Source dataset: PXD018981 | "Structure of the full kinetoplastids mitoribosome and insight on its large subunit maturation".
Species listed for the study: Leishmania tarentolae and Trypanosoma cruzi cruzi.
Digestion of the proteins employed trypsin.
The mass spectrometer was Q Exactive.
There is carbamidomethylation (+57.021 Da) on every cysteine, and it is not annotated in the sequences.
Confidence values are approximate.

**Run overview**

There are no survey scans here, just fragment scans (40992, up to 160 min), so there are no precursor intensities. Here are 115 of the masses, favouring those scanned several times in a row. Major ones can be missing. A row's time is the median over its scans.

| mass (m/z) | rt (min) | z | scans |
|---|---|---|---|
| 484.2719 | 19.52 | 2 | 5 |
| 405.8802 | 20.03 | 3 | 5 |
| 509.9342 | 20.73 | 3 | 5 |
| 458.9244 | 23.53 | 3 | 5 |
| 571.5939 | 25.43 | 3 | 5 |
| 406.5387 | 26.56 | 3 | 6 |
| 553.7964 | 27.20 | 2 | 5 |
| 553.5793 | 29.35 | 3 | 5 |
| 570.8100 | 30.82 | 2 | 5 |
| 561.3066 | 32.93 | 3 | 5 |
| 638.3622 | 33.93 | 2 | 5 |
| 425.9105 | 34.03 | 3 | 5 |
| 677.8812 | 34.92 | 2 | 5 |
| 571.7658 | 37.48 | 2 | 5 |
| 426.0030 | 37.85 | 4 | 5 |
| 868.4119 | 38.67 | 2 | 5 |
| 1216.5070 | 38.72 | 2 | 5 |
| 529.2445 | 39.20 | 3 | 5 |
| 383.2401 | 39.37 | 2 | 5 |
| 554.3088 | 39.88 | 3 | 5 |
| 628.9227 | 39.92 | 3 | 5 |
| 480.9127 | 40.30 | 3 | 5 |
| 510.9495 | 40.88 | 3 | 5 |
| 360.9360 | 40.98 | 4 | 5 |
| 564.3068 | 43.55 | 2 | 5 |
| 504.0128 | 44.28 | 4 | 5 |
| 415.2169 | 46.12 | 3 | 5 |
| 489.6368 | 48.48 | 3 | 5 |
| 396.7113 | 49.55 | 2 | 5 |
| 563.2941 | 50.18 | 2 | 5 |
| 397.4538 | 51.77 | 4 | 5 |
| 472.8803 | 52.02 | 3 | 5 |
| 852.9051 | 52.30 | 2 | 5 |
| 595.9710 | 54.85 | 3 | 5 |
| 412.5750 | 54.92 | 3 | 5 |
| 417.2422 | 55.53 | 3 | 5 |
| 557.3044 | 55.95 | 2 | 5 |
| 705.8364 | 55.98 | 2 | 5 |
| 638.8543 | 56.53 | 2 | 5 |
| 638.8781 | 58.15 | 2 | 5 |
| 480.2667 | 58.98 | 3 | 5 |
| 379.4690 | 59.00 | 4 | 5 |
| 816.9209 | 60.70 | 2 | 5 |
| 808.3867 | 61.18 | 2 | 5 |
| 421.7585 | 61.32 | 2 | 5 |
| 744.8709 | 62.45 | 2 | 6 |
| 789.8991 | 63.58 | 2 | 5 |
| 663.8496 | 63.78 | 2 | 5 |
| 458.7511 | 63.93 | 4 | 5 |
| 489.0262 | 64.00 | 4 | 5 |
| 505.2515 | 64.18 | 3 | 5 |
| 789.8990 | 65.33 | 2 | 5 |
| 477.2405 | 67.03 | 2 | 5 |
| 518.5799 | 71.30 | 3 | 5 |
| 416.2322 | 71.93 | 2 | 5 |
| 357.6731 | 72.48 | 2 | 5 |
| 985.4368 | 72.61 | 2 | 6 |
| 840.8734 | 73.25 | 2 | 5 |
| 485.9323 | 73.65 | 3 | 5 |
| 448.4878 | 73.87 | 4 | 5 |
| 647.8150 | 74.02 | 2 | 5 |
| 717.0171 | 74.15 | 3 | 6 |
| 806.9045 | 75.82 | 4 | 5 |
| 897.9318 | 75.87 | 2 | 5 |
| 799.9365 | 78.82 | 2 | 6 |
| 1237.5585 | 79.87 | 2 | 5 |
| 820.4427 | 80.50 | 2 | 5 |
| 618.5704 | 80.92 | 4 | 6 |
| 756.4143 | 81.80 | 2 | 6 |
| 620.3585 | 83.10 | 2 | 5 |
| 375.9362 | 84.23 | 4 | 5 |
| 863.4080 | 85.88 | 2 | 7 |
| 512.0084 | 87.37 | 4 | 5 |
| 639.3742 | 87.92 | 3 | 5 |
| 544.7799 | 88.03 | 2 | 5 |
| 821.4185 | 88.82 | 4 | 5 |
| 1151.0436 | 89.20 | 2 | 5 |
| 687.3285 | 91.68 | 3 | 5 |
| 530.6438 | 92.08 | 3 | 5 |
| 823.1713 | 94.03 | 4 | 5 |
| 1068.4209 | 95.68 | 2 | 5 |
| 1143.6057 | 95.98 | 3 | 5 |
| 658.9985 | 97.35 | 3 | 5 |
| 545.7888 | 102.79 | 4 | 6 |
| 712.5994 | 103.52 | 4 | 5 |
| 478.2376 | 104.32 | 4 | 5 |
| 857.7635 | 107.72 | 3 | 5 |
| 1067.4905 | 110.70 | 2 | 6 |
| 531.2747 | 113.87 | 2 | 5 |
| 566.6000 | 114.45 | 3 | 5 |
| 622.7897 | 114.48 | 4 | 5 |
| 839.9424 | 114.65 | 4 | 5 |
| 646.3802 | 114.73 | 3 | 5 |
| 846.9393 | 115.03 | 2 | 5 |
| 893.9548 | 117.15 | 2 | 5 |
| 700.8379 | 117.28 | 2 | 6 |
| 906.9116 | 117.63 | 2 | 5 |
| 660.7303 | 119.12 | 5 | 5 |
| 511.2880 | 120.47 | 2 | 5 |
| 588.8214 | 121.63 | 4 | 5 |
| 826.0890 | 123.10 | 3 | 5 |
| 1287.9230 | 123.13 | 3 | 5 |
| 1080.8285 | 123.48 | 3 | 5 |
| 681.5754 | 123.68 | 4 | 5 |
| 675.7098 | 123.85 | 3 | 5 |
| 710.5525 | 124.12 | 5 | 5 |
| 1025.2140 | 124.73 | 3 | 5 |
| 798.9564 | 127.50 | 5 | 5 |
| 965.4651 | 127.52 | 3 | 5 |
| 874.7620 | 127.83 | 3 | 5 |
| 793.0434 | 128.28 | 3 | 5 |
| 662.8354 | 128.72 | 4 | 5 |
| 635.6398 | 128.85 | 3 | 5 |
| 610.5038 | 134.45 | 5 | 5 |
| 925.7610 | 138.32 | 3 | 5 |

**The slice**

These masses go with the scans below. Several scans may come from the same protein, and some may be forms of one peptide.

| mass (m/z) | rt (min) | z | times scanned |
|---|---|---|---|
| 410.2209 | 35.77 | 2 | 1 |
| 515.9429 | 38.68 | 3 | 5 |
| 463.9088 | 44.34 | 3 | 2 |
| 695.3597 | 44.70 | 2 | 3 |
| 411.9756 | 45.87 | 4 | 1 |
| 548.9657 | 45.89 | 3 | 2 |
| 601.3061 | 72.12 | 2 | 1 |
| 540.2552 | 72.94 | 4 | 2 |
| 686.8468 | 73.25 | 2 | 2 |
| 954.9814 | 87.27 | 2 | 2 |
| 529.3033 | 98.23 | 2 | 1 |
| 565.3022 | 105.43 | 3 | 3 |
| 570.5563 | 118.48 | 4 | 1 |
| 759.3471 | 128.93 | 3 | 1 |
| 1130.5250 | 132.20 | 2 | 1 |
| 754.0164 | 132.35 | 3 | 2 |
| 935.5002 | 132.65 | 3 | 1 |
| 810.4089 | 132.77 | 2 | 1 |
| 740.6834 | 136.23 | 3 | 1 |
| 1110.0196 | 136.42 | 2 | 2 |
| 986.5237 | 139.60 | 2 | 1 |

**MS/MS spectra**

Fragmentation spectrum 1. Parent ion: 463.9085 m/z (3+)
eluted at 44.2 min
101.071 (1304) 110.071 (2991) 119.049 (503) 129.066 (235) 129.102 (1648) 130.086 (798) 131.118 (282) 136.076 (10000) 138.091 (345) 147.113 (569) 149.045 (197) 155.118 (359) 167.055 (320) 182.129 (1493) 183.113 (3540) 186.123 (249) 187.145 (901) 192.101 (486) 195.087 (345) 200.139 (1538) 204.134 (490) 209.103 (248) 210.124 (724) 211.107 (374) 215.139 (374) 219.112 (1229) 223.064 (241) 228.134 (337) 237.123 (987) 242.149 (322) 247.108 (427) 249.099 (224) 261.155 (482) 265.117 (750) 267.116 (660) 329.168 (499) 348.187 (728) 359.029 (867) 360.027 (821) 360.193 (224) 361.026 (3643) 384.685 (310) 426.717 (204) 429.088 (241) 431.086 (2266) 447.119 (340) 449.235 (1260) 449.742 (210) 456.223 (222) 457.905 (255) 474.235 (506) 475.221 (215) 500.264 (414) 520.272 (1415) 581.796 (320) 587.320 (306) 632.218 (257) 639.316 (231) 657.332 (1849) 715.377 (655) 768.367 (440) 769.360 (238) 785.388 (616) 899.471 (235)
Matches:
1. QVYTLQHATSGGK (99%)
Protein: Uncharacterized protein (LtaPh_3008400, A0A640KT07)
Annotation:
mz,ion
136.076,Imm-Y
110.071,Imm-H
657.332,y7
129.102,y1-H2O
200.139,a2
520.272,y6
101.071,a1
449.235,y5
237.123,int. YT-CO
187.145,int. TL-CO
130.086,y1-NH3
265.117,int. YT
348.187,y4
210.124,b2-H2O
715.377,b6-H2O
785.388,y8
147.113,y1
474.235,b4-H2O
329.168,y7^2
204.134,y2
261.155,y3
768.367,y8-NH3
247.108,int. YT-H2O
500.264,y10^2
211.107,b2-NH3
215.139,int. TL
228.134,b2
242.149,int. LQ
581.796,y11^2
384.685,y8-NH3^2
587.320,b5-H2O
457.905,precursor-H2O^3
186.123,y2-H2O
209.103,int. HA
639.316,y7-H2O
475.221,b4-NH3
449.742,y9^2
426.717,b7-H2O^2

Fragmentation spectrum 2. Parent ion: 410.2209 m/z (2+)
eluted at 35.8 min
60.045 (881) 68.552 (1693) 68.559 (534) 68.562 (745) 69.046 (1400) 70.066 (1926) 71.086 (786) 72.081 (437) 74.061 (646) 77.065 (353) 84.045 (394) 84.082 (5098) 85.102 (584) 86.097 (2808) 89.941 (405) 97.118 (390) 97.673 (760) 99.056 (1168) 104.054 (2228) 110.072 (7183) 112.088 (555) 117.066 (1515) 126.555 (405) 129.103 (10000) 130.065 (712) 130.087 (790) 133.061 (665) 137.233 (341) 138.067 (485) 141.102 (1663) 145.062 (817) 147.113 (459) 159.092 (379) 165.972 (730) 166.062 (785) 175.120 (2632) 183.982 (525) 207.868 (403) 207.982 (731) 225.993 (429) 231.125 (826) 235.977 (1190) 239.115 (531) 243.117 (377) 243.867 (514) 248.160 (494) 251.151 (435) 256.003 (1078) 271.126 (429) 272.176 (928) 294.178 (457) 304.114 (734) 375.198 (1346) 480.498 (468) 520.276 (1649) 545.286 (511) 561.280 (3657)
Matches: no reliable match

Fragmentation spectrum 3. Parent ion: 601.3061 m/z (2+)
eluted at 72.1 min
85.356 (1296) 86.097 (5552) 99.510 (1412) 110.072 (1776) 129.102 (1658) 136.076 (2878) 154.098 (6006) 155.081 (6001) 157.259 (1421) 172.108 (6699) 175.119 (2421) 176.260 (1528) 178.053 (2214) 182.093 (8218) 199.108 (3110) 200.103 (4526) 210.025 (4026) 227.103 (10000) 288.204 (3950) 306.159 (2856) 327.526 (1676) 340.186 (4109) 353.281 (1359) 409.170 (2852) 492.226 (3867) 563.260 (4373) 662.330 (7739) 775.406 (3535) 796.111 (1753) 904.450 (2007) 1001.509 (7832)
Matches:
1. QAPEIVAGEMR at M+1 (99%)
Protein: Uncharacterized protein (LtaPh_3417000, A0A640KT97)
Annotation:
mz,ion
227.103,int. PE
182.093,b2-H2O
1001.509,y9
662.330,y6
172.108,a2
86.097,Imm-L/I
200.103,b2
563.260,y5
340.186,int. PEI
492.226,y4
775.406,y7
199.108,int. PE-CO
306.159,y2
409.170,b4-NH3
175.119,y1
904.450,y8

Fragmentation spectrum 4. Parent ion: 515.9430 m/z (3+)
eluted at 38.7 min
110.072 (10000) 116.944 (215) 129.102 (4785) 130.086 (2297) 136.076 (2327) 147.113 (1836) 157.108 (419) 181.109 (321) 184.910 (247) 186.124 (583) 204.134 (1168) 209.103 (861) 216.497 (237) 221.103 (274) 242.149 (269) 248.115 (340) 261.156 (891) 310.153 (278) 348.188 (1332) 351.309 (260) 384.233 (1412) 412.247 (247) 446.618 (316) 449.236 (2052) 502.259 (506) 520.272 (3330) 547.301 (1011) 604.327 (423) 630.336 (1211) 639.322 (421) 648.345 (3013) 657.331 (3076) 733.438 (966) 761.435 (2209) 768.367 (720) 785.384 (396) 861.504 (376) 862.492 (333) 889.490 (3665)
Compared with scan 1, this peptide measures about 156.10 Da heavier. The peaks in common include that scan's y1, y2, y3, y4, y5, y6, y7 and y8. Moved by the same mass: that scan's b2 to 384.233 (b3 here).
Matches:
1. RQVYTLQHATSGGK (99%)
Protein: Uncharacterized protein (LtaPh_3008400, A0A640KT07)
Annotation:
mz,ion
110.072,Imm-H
129.102,y1-H2O
889.490,b7
520.272,y6
657.331,y7
648.345,b5
136.076,Imm-Y
130.086,y1-NH3
761.435,b6
449.236,y5
147.113,y1
384.233,b3
348.188,y4
630.336,b5-H2O
204.134,y2
547.301,b4
733.438,a6
261.156,y3
209.103,int. HA
768.367,y8-NH3
186.124,y2-H2O
502.259,y6-H2O
639.322,y7-H2O
785.384,y8
181.109,int. HA-CO
310.153,int. HAT
242.149,int. LQ

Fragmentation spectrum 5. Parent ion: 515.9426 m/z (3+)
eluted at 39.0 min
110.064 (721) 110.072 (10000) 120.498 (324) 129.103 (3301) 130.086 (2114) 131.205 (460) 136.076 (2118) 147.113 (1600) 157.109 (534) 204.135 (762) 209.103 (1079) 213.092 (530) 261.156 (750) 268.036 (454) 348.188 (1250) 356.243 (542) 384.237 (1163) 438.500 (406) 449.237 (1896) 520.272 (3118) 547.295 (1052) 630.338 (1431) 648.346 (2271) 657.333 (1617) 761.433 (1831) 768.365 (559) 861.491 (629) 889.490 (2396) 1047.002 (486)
Same precursor as scan 4 and at about the same time. Shared peaks include scan 4's b7, y1, y2, y3, y4, y5, y6 and y7.
Matches:
1. RQVYTLQHATSGGK (99%)
Protein: Uncharacterized protein (LtaPh_3008400, A0A640KT07)
Annotation:
mz,ion
110.072,Imm-H
129.103,y1-H2O
520.272,y6
889.490,b7
648.346,b5
136.076,Imm-Y
130.086,y1-NH3
449.237,y5
761.433,b6
657.333,y7
147.113,y1
630.338,b5-H2O
348.188,y4
384.237,b3
209.103,int. HA
547.295,b4
204.135,y2
261.156,y3
861.491,a7
768.365,y8-NH3
356.243,a3

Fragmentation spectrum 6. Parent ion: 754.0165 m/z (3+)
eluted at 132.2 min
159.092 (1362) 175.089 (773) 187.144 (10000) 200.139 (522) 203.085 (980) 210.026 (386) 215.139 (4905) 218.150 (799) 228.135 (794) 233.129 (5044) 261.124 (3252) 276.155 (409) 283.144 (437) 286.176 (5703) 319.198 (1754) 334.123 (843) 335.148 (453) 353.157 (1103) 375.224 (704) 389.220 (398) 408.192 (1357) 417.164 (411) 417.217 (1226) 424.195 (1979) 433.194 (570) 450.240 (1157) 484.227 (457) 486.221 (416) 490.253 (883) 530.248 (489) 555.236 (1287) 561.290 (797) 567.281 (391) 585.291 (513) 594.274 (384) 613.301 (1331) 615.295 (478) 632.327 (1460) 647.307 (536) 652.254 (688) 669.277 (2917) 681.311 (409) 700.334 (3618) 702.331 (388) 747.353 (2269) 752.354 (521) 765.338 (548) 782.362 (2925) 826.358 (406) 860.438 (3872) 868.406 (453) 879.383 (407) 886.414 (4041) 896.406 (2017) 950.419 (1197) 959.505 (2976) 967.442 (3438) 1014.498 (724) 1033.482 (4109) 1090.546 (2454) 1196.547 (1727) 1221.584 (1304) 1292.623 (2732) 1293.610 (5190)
Matches:
1. NTHAMNLNAPYFWSYMTAK (99%)
Protein: Uncharacterized protein (LtaPh_3008400, A0A640KT07)
Annotation:
mz,ion
1293.610,y10
233.129,int. PY-CO
1033.482,y8
886.414,y7
700.334,y6
967.442,b9
261.124,int. PY
782.362,b7
669.277,b6
896.406,b8
424.195,b4
319.198,y3
1196.547,y9
159.092,Imm-W
408.192,int. PYF
613.301,y5
555.236,b5
950.419,b9-NH3
450.240,y4
353.157,b3
203.085,int. AM
218.150,y2
228.135,int. NL
175.089,int. AM-CO
652.254,b6-NH3
765.338,b7-NH3
647.307,y10^2
200.139,y2-H2O
484.227,b9^2
868.406,y7-H2O
879.383,b8-NH3
594.274,int. PYFW
Likely interfering peptide: TIAMMVIDAADVEK/2 at m/z 753.88, with b2 215.139, y2 276.155, b3 286.176, y3 375.224, b4 417.217, y4 490.253, y5 561.290, y6 632.327, y7 747.353, y8 860.438, y9 959.505, y10 1090.546, y11 1221.584, y12 1292.623

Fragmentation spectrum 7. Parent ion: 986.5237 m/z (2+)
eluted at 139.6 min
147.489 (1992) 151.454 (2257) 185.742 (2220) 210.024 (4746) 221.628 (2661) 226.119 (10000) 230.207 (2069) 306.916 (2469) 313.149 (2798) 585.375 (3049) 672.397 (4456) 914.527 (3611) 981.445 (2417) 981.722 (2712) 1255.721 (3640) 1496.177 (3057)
Matches:
1. GAPQSFEDLLELSPSILR (90%)
Protein: ATP-dependent RNA helicase (LtaPh_3625900, A0A640KU94)
Annotation:
mz,ion
226.119,b3
672.397,y6
1255.721,y11
914.527,y8
585.375,y5
313.149,int. PQS

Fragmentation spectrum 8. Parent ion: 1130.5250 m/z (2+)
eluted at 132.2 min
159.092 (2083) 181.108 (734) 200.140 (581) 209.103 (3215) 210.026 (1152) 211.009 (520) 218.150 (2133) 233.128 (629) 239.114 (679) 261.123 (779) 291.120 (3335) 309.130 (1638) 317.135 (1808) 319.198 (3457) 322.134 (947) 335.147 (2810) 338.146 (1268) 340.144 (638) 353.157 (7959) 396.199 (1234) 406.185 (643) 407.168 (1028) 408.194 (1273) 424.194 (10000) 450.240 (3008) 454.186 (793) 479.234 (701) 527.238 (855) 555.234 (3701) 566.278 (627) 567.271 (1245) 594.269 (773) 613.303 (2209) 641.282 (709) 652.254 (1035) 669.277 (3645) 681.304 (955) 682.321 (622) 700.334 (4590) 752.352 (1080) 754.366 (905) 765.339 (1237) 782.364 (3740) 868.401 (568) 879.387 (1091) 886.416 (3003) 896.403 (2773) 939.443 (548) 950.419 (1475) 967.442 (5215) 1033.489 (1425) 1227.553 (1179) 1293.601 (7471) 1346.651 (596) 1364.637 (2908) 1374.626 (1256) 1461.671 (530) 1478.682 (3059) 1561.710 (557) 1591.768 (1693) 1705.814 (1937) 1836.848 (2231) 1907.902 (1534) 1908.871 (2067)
Same neutral mass as scan 6, at another charge and at about the same time. The peaks in common include that scan's y2, y3, y4, y5, y6, y7, y8 and y10.
Matches:
1. NTHAMNLNAPYFWSYMTAK (99%)
Protein: Uncharacterized protein (LtaPh_3008400, A0A640KT07)
Annotation:
mz,ion
424.194,b4
353.157,b3
1293.601,y10
967.442,b9
700.334,y6
782.364,b7
555.234,b5
669.277,b6
319.198,y3
209.103,int. HA
1478.682,y12
450.240,y4
886.416,y7
1364.637,y11
335.147,b3-H2O
896.403,b8
1836.848,y15
613.303,y5
218.150,y2
159.092,Imm-W
1705.814,y14
1591.768,y13
1907.902,y16
950.419,b9-NH3
1033.489,y8
408.194,int. PYF
1374.626,b12
765.339,b7-NH3
396.199,a4
1227.553,b11
879.387,b8-NH3
652.254,b6-NH3
407.168,b4-NH3
681.304,int. PYFWS
754.366,a7
527.238,a5
454.186,int. HAMN
261.123,int. PY
594.269,int. PYFW
181.108,int. HA-CO
641.282,a6
239.114,int. TH
406.185,b4-H2O
340.144,int. HAM
233.128,int. PY-CO
682.321,y6-H2O
200.140,y2-H2O
868.401,y7-H2O
939.443,a9

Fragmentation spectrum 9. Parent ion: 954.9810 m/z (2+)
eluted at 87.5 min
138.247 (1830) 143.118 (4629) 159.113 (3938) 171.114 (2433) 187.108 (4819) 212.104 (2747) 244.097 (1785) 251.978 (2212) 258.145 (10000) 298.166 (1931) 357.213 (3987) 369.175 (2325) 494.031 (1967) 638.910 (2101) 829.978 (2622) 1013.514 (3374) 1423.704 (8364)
Matches:
1. SVAVEPNQATTTYDLTAK (90%)
Protein: Ribosomal protein l3, putative (LtaPh_3427900, A0A640KQI9)
Annotation:
mz,ion
258.145,b3
1423.704,y13
187.108,b2
143.118,int. VA-CO
357.213,b4
159.113,a2
1013.514,y9
212.104,int. PN
171.114,int. VA

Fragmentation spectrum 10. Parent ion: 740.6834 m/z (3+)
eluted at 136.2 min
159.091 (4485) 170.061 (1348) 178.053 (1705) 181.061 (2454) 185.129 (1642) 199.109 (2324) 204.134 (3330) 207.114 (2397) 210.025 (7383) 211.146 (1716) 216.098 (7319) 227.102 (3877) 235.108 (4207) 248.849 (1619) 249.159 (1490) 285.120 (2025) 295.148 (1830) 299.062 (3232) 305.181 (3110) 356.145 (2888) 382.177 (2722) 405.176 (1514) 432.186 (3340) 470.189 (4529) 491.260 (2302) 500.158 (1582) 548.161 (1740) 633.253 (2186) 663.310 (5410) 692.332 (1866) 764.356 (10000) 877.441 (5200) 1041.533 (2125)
Matches:
1. SQSFFLPEENYITGDWTGK at M+1 (90%)
Protein: Uncharacterized protein (LtaPh_3008400, A0A640KT07)
Annotation:
mz,ion
764.356,y7
216.098,b2
663.310,y6
877.441,y8
470.189,int. PEEN
159.091,Imm-W
235.108,int. SF
227.102,int. PE
432.186,b4-H2O
204.134,y2
305.181,y3
356.145,int. PEE
382.177,int. SFF
207.114,int. SF-CO
199.109,int. PE-CO
491.260,y4
633.253,int. PEENY
285.120,b3-H2O
692.332,b6-H2O

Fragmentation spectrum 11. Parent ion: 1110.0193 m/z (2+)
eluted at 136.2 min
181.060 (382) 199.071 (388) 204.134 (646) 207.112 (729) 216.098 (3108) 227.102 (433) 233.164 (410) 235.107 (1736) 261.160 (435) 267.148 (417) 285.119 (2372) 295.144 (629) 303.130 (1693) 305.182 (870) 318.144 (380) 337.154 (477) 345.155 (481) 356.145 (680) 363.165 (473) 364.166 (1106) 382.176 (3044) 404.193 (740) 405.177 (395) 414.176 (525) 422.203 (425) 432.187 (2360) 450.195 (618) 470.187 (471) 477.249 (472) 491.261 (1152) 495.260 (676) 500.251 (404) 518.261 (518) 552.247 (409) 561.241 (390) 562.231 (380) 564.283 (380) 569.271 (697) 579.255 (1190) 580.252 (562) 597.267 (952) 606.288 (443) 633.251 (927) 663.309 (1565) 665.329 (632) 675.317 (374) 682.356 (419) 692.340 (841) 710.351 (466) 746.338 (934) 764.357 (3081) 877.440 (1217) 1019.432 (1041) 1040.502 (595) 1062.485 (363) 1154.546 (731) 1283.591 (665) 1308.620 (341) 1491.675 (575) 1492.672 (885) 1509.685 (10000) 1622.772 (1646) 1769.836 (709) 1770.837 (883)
Matches:
1. SQSFFLPEENYITGDWTGK (99%)
Protein: Uncharacterized protein (LtaPh_3008400, A0A640KT07)
Annotation:
mz,ion
1509.685,y13
216.098,b2
764.357,y7
382.176,int. SFF
285.119,b3-H2O
432.187,b4-H2O
235.107,int. SF
303.130,b3
1622.772,y14
663.309,y6
877.440,y8
579.255,b5-H2O
491.261,y4
364.166,int. SFF-H2O
597.267,b5
746.338,int. PEENYI
633.251,int. PEENY
1492.672,y13-H2O iso1
1770.837,y15 iso1
305.182,y3
692.340,b6-H2O
1154.546,y10
207.112,int. SF-CO
1769.836,y15
569.271,a5
356.145,int. PEE
495.260,int. SFFL
1283.591,y11
204.134,y2
295.144,int. FF
450.195,b4
1040.502,y9
1491.675,y13-H2O
345.155,int. WTG
363.165,int. QSF
470.187,int. PEEN
710.351,b6
606.288,y5
261.160,int. FL
227.102,int. PE
422.203,a4
682.356,a6
267.148,int. FF-CO
233.164,int. FL-CO
199.071,b2-NH3

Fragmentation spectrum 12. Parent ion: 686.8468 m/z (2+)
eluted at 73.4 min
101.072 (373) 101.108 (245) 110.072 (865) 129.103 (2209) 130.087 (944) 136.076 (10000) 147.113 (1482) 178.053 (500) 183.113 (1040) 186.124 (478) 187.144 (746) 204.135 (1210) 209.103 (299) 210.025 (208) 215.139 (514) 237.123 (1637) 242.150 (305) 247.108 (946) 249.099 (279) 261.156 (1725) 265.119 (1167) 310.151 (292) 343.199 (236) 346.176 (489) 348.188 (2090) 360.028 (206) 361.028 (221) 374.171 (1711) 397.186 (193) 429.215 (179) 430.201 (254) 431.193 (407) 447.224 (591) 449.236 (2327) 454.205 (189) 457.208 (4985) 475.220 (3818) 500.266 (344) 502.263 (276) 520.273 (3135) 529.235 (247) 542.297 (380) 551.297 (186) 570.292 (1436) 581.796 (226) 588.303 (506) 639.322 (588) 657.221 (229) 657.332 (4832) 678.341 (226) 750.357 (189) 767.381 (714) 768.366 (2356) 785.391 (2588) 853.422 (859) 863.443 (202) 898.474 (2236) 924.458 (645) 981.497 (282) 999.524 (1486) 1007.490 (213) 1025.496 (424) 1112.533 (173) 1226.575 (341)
Compared with scan 1, the neutral mass is about 17.02 Da lighter. Shared peaks include scan 1's y3, y4, y5, y6, y7, y8, y10^2 and y11^2.
Matches:
1. [Gln->pyro-Glu]-QVYTLQHATSGGK (99%)
Protein: Uncharacterized protein (LtaPh_3008400, A0A640KT07)
Annotation:
mz,ion
136.076,Imm-Y
457.208,b4-H2O
657.332,y7
475.220,b4
520.273,y6
785.391,y8
768.366,y8-NH3
449.236,y5
898.474,y9
129.103,y1-H2O
348.188,y4
261.156,y3
374.171,b3
237.123,int. YT-CO
999.524,y10
147.113,y1
570.292,b5-H2O
204.135,y2
265.119,int. YT
183.113,a2
247.108,int. YT-H2O
130.087,y1-NH3
110.072,Imm-H
853.422,b7
187.144,int. TL-CO
767.381,y8-H2O
924.458,b8
447.224,a4
639.322,y7-H2O
215.139,int. TL
588.303,b5
346.176,a3
186.124,y2-H2O
101.072,Imm-Q
500.266,y10^2
1226.575,b12
242.150,int. LQ
209.103,int. HA
310.151,int. HAT
502.263,y6-H2O
101.108,Imm-K
343.199,int. TLQ
581.796,y11^2
678.341,precursor-NH3^2
1007.490,b9-H2O
397.186,int. HATS
1112.533,b10

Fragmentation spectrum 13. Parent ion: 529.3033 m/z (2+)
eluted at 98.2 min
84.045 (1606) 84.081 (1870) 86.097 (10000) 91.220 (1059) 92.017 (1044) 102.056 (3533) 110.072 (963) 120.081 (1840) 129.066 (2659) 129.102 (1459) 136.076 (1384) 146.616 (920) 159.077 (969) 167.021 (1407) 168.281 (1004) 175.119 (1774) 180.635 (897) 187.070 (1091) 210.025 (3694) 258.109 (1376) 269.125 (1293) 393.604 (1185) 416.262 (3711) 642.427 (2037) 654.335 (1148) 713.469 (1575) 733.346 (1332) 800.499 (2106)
Matches:
1. AGESALLGALR (99%)
Protein: Uncharacterized protein (LtaPh_0606600, A0A640K9Y7)
Annotation:
mz,ion
86.097,Imm-L/I
416.262,y4
102.056,Imm-E
129.066,b2
800.499,y8
642.427,y6
175.119,y1
84.045,Imm-E-H2O
713.469,y7
258.109,b3
187.070,int. GE
159.077,int. SA

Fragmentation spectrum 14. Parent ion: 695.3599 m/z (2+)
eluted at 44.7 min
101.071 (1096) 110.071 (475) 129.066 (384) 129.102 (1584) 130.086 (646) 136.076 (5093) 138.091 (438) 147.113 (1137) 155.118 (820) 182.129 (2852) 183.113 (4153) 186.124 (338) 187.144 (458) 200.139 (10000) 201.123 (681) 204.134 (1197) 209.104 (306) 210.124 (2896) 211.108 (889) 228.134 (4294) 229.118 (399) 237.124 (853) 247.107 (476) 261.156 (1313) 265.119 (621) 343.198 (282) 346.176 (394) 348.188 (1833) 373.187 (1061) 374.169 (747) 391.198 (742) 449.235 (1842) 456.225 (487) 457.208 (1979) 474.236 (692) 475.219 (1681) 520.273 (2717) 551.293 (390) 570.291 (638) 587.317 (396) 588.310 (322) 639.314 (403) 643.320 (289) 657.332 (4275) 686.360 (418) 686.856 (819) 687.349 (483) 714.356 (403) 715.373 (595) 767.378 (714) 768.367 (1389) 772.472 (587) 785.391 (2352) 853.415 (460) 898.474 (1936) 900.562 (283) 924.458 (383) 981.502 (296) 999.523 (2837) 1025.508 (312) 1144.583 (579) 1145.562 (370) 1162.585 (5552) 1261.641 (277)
Same neutral mass as scan 1, in a different charge state. Recurring here: that scan's y1, y2, y3, y4, y5, y6, y7 and y8.
Matches:
1. QVYTLQHATSGGK (99%)
Protein: Uncharacterized protein (LtaPh_3008400, A0A640KT07)
Annotation:
mz,ion
200.139,a2
1162.585,y11
136.076,Imm-Y
228.134,b2
657.332,y7
210.124,b2-H2O
999.523,y10
520.273,y6
785.391,y8
898.474,y9
449.235,y5
348.188,y4
475.219,b4-NH3
129.102,y1-H2O
768.367,y8-NH3
261.156,y3
204.134,y2
147.113,y1
101.071,a1
373.187,b3-H2O
211.108,b2-NH3
237.124,int. YT-CO
374.169,b3-NH3
391.198,b3
767.378,y8-H2O
474.236,b4-H2O
130.086,y1-NH3
265.119,int. YT
715.373,b6-H2O
1144.583,y11-H2O
247.107,int. YT-H2O
110.071,Imm-H
853.415,b7-NH3
686.360,precursor-H2O^2
587.317,b5-H2O
924.458,b8-NH3
1145.562,y11-NH3
186.124,y2-H2O
1025.508,b9-NH3
209.104,int. HA
343.198,int. TLQ

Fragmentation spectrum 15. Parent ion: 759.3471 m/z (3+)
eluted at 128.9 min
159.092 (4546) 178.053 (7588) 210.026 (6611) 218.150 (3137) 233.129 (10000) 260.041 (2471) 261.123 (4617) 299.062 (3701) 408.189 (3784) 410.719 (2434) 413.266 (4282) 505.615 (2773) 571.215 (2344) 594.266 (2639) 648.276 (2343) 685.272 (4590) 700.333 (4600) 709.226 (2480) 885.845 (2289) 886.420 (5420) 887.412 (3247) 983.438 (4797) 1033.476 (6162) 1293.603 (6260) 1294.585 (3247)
Compared with scan 8, this peptide measures about 15.98 Da heavier. Shared peaks include scan 8's y2, y6, y7, y8 and y10. Moved by the same mass: scan 8's b6 to 685.272, b9 to 983.438.
Matches:
1. NTHAM[Oxidation]NLNAPYFWSYMTAK (90%)
Protein: Uncharacterized protein (LtaPh_3008400, A0A640KT07)
Annotation:
mz,ion
1293.603,y10
1033.476,y8
886.420,y7
983.438,b9
700.333,y6
685.272,b6
159.092,Imm-W
408.189,int. PYF
218.150,y2

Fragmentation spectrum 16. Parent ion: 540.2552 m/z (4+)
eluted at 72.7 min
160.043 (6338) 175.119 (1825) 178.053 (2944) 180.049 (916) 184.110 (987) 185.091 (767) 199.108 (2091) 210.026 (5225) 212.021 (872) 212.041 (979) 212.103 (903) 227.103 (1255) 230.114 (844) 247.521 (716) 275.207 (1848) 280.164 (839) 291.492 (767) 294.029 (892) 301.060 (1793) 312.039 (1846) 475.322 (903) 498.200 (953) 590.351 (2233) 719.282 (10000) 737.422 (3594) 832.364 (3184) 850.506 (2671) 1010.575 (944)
Matches: no confident match

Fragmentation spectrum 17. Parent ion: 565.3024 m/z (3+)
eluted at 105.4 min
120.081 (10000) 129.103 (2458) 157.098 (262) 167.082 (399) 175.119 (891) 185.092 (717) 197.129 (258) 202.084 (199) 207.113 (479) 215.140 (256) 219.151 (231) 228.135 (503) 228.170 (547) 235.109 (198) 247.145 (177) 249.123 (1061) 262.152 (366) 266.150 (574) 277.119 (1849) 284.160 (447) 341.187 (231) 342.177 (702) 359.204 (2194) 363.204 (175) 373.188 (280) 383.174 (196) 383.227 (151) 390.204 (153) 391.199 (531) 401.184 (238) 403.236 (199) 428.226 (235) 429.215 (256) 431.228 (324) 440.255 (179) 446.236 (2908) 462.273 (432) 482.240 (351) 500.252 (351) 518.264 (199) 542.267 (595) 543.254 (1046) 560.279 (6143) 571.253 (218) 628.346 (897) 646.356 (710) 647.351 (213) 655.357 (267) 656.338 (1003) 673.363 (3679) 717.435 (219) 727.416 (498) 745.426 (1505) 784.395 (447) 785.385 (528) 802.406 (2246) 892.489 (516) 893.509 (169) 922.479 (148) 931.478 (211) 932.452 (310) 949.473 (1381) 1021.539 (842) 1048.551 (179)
Matches:
1. VKSFPSVFELNSPSR (98%)
Protein: Uncharacterized protein (LtaPh_3008400, A0A640KT07)
Annotation:
mz,ion
120.081,Imm-F
560.279,y5
673.363,y6
446.236,y4
802.406,y7
359.204,y3
277.119,int. FE
745.426,b7
949.473,y8
249.123,int. FE-CO
543.254,y5-NH3
656.338,y6-NH3
628.346,b6-H2O
175.119,y1
1021.539,b9
185.092,int. PS
646.356,b6
342.177,y3-NH3
542.267,y5-H2O
266.150,int. PSV-H2O
228.170,b2
785.385,y7-NH3
892.489,b8
228.135,int. LN
727.416,b7-H2O
207.113,int. SF-CO
284.160,int. PSV
784.395,y7-H2O
462.273,b4
167.082,int. PS-H2O
262.152,y2
431.228,int. FPSV
932.452,y8-NH3
655.357,y6-H2O
157.098,int. PS-CO
428.226,y4-H2O
219.151,int. VF-CO
202.084,int. NS
235.109,int. SF
1048.551,y9
247.145,int. VF
363.204,int. KSF
390.204,int. FEL

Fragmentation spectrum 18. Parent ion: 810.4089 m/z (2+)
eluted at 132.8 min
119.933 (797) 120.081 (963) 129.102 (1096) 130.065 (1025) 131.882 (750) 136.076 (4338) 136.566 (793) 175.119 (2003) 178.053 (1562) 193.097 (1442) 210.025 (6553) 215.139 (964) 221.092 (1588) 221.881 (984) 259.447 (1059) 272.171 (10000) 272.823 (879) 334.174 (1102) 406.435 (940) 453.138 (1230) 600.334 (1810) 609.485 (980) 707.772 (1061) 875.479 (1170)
Matches:
1. GYIYTFFQPENIK (70%)
Protein: ATP-dependent RNA helicase (LtaPh_3625900, A0A640KU94), if the peptide is right
Annotation:
mz,ion
136.076,Imm-Y
600.334,y5
221.092,b2
193.097,a2
875.479,y7
334.174,b3
129.102,y1-H2O
120.081,Imm-F

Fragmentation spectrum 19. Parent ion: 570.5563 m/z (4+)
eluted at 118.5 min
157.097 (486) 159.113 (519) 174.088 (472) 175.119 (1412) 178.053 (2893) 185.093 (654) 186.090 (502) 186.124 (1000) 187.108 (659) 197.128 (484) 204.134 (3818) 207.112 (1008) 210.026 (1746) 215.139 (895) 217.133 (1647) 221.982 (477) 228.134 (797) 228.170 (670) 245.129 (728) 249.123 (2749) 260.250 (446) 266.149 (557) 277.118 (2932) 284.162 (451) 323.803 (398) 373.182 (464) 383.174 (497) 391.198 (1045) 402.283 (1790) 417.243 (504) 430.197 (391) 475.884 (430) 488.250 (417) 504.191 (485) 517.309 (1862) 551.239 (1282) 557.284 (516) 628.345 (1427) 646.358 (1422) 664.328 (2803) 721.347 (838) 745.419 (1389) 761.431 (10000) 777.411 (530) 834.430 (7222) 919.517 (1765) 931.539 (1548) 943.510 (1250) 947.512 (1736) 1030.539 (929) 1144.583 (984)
Matches:
1. VKSFPSVFELNSPSRWNVGK at M+1 (90%)
Protein: Uncharacterized protein (LtaPh_3008400, A0A640KT07)
Annotation:
mz,ion
204.134,y2
628.345,b6-H2O
646.358,b6
745.419,b7
943.510,y8
186.124,y2-H2O
1144.583,y10
1030.539,y9
228.170,b2
187.108,y2-NH3
417.243,y4

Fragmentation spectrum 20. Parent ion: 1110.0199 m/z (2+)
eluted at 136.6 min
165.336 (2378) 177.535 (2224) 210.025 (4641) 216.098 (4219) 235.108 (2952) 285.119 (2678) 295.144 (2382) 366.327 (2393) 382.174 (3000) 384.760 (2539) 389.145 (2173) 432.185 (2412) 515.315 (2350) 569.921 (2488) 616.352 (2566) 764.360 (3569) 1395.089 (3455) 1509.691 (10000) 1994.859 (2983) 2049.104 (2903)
The same precursor as scan 11 and at about the same time. Recurring here: that scan's b2, y7 and y13.
Matches:
1. SQSFFLPEENYITGDWTGK (60%)
Protein: Uncharacterized protein (LtaPh_3008400, A0A640KT07), if the peptide is right
Annotation:
mz,ion
1509.691,y13
216.098,b2
764.360,y7
382.174,int. SFF
285.119,b3-H2O
432.185,b4-H2O

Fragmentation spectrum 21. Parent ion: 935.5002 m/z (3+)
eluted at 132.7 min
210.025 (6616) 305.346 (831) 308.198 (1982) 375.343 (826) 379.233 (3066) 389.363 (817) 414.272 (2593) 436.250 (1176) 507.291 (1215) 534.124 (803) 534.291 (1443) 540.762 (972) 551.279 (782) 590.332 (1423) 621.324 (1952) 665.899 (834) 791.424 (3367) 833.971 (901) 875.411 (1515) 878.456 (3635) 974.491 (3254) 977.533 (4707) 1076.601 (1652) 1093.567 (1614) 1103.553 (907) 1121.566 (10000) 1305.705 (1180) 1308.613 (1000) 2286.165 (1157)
Matches:
1. RYTPVEEVFPPLAGATVVSGLSSSAAAK (90%)
Protein: G domain-containing protein (LtaPh_2504800, A0A640KJA2)
Annotation:
mz,ion
1121.566,b9
977.533,y11
878.456,y10
791.424,y9
974.491,b8
379.233,int. PPLA
308.198,int. PPL
621.324,y7
1076.601,y12
1093.567,a9
875.411,b7
534.291,y6
507.291,int. PPLAGA
1305.705,y15
1103.553,b9-H2O
833.971,y19-NH3^2

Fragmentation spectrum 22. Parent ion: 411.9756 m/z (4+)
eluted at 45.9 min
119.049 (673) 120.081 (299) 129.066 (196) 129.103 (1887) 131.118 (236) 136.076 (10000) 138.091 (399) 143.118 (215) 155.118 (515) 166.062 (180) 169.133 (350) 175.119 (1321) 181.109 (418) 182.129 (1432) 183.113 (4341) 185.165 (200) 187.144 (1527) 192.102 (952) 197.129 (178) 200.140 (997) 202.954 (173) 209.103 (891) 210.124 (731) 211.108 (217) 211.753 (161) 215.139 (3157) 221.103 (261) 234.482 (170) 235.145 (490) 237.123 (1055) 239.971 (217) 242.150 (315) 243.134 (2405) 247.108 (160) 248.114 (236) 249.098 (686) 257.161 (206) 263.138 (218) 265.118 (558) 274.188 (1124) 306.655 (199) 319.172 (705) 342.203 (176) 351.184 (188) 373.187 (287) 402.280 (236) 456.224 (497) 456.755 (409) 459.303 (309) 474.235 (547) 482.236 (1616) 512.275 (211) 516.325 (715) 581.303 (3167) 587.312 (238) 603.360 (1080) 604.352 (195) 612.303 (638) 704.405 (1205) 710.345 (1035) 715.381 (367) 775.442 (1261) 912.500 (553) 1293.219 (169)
Against scan 14, this peptide measures about 255.17 Da heavier. Shifted by that mass: that scan's y1 to 402.280 (y3 here), y2 to 459.303 (y4 here), y3 to 516.325 (y5 here), y4 to 603.360 (y6 here), y5 to 704.405 (y7 here).
Matches:
1. QVYTLQHATSGGKVR (99%)
Protein: Uncharacterized protein (LtaPh_3008400, A0A640KT07)
Annotation:
mz,ion
136.076,Imm-Y
175.119,y1
775.442,y8
704.405,y7
274.188,y2
603.360,y6
200.140,a2
210.124,b2-H2O
516.325,y5
912.500,y9
474.235,b4-H2O
456.755,y9^2
715.381,b6-H2O
459.303,y4
373.187,b3-H2O
587.312,b5-H2O
402.280,y3
211.108,b2-NH3
512.275,y10-NH3^2
257.161,y2-NH3
Likely interfering peptide: LEVYGSR/2 at m/z 412.22, with b2 243.134, y3 319.172, b3 342.203, y4 482.236, y5 581.303, y6 710.345

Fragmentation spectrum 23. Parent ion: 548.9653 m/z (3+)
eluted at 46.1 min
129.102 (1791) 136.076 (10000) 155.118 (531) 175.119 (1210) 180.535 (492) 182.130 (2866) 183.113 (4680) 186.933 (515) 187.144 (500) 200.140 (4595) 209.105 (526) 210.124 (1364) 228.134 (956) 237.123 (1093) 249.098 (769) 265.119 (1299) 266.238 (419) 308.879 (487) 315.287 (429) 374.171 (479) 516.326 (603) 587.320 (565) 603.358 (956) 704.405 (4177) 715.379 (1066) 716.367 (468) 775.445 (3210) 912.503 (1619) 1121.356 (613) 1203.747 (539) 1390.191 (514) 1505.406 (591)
The same neutral mass as scan 22, in a different charge state and at about the same time. Shared peaks include that scan's y1, y5, y6, y7, y8 and y9.
Matches:
1. QVYTLQHATSGGKVR (99%)
Protein: Uncharacterized protein (LtaPh_3008400, A0A640KT07)
Annotation:
mz,ion
136.076,Imm-Y
200.140,a2
704.405,y7
775.445,y8
912.503,y9
210.124,b2-H2O
265.119,int. YT
175.119,y1
237.123,int. YT-CO
715.379,b6-H2O
228.134,b2
603.358,y6
516.326,y5
587.320,b5-H2O
209.105,int. HA
374.171,b3-NH3
716.367,b6-NH3

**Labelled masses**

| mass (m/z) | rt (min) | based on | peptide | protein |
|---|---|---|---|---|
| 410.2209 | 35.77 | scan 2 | no label | - |
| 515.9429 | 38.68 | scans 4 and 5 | RQVYTLQHATSGGK | Uncharacterized protein (A0A640KT07) |
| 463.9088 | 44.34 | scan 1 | QVYTLQHATSGGK | Uncharacterized protein (A0A640KT07) |
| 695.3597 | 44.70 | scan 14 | QVYTLQHATSGGK | Uncharacterized protein (A0A640KT07) |
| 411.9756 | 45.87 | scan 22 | QVYTLQHATSGGKVR | Uncharacterized protein (A0A640KT07) |
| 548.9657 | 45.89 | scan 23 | QVYTLQHATSGGKVR | Uncharacterized protein (A0A640KT07) |
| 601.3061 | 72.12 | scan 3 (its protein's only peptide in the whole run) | QAPEIVAGEMR at M+1 | Uncharacterized protein (A0A640KT97) (rests on one peptide) |
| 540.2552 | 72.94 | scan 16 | no label | - |
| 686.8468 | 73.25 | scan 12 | [Gln->pyro-Glu]-QVYTLQHATSGGK | Uncharacterized protein (A0A640KT07) |
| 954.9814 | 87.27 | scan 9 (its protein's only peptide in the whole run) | SVAVEPNQATTTYDLTAK | Ribosomal protein l3, putative (A0A640KQI9) (rests on one peptide) |
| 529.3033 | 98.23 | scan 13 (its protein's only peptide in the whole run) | AGESALLGALR | Uncharacterized protein (A0A640K9Y7) (rests on one peptide) |
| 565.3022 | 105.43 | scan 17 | VKSFPSVFELNSPSR | Uncharacterized protein (A0A640KT07) |
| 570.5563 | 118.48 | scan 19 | VKSFPSVFELNSPSRWNVGK at M+1 | Uncharacterized protein (A0A640KT07) |
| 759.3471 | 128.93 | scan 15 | NTHAM[Oxidation]NLNAPYFWSYMTAK | Uncharacterized protein (A0A640KT07) |
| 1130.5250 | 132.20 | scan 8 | NTHAMNLNAPYFWSYMTAK | Uncharacterized protein (A0A640KT07) |
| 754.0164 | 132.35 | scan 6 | NTHAMNLNAPYFWSYMTAK | Uncharacterized protein (A0A640KT07) |
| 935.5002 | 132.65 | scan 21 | RYTPVEEVFPPLAGATVVSGLSSSAAAK | G domain-containing protein (A0A640KJA2) |
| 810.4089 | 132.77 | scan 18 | GYIYTFFQPENIK (uncertain) | ATP-dependent RNA helicase (A0A640KU94), if the peptide is right |
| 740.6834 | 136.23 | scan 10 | SQSFFLPEENYITGDWTGK at M+1 | Uncharacterized protein (A0A640KT07) |
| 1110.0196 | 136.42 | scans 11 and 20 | SQSFFLPEENYITGDWTGK | Uncharacterized protein (A0A640KT07) |
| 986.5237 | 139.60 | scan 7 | GAPQSFEDLLELSPSILR | ATP-dependent RNA helicase (A0A640KU94) |

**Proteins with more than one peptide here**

- Scans 1, 4, 5, 6, 8, 10, 11, 12, 14, 15, 17, 19, 22 and 23: 7 peptides of Uncharacterized protein (LtaPh_3008400, A0A640KT07). These scans cover residues 61-98 and 104-139 of its 173 residues. Scan 20 may belong here too.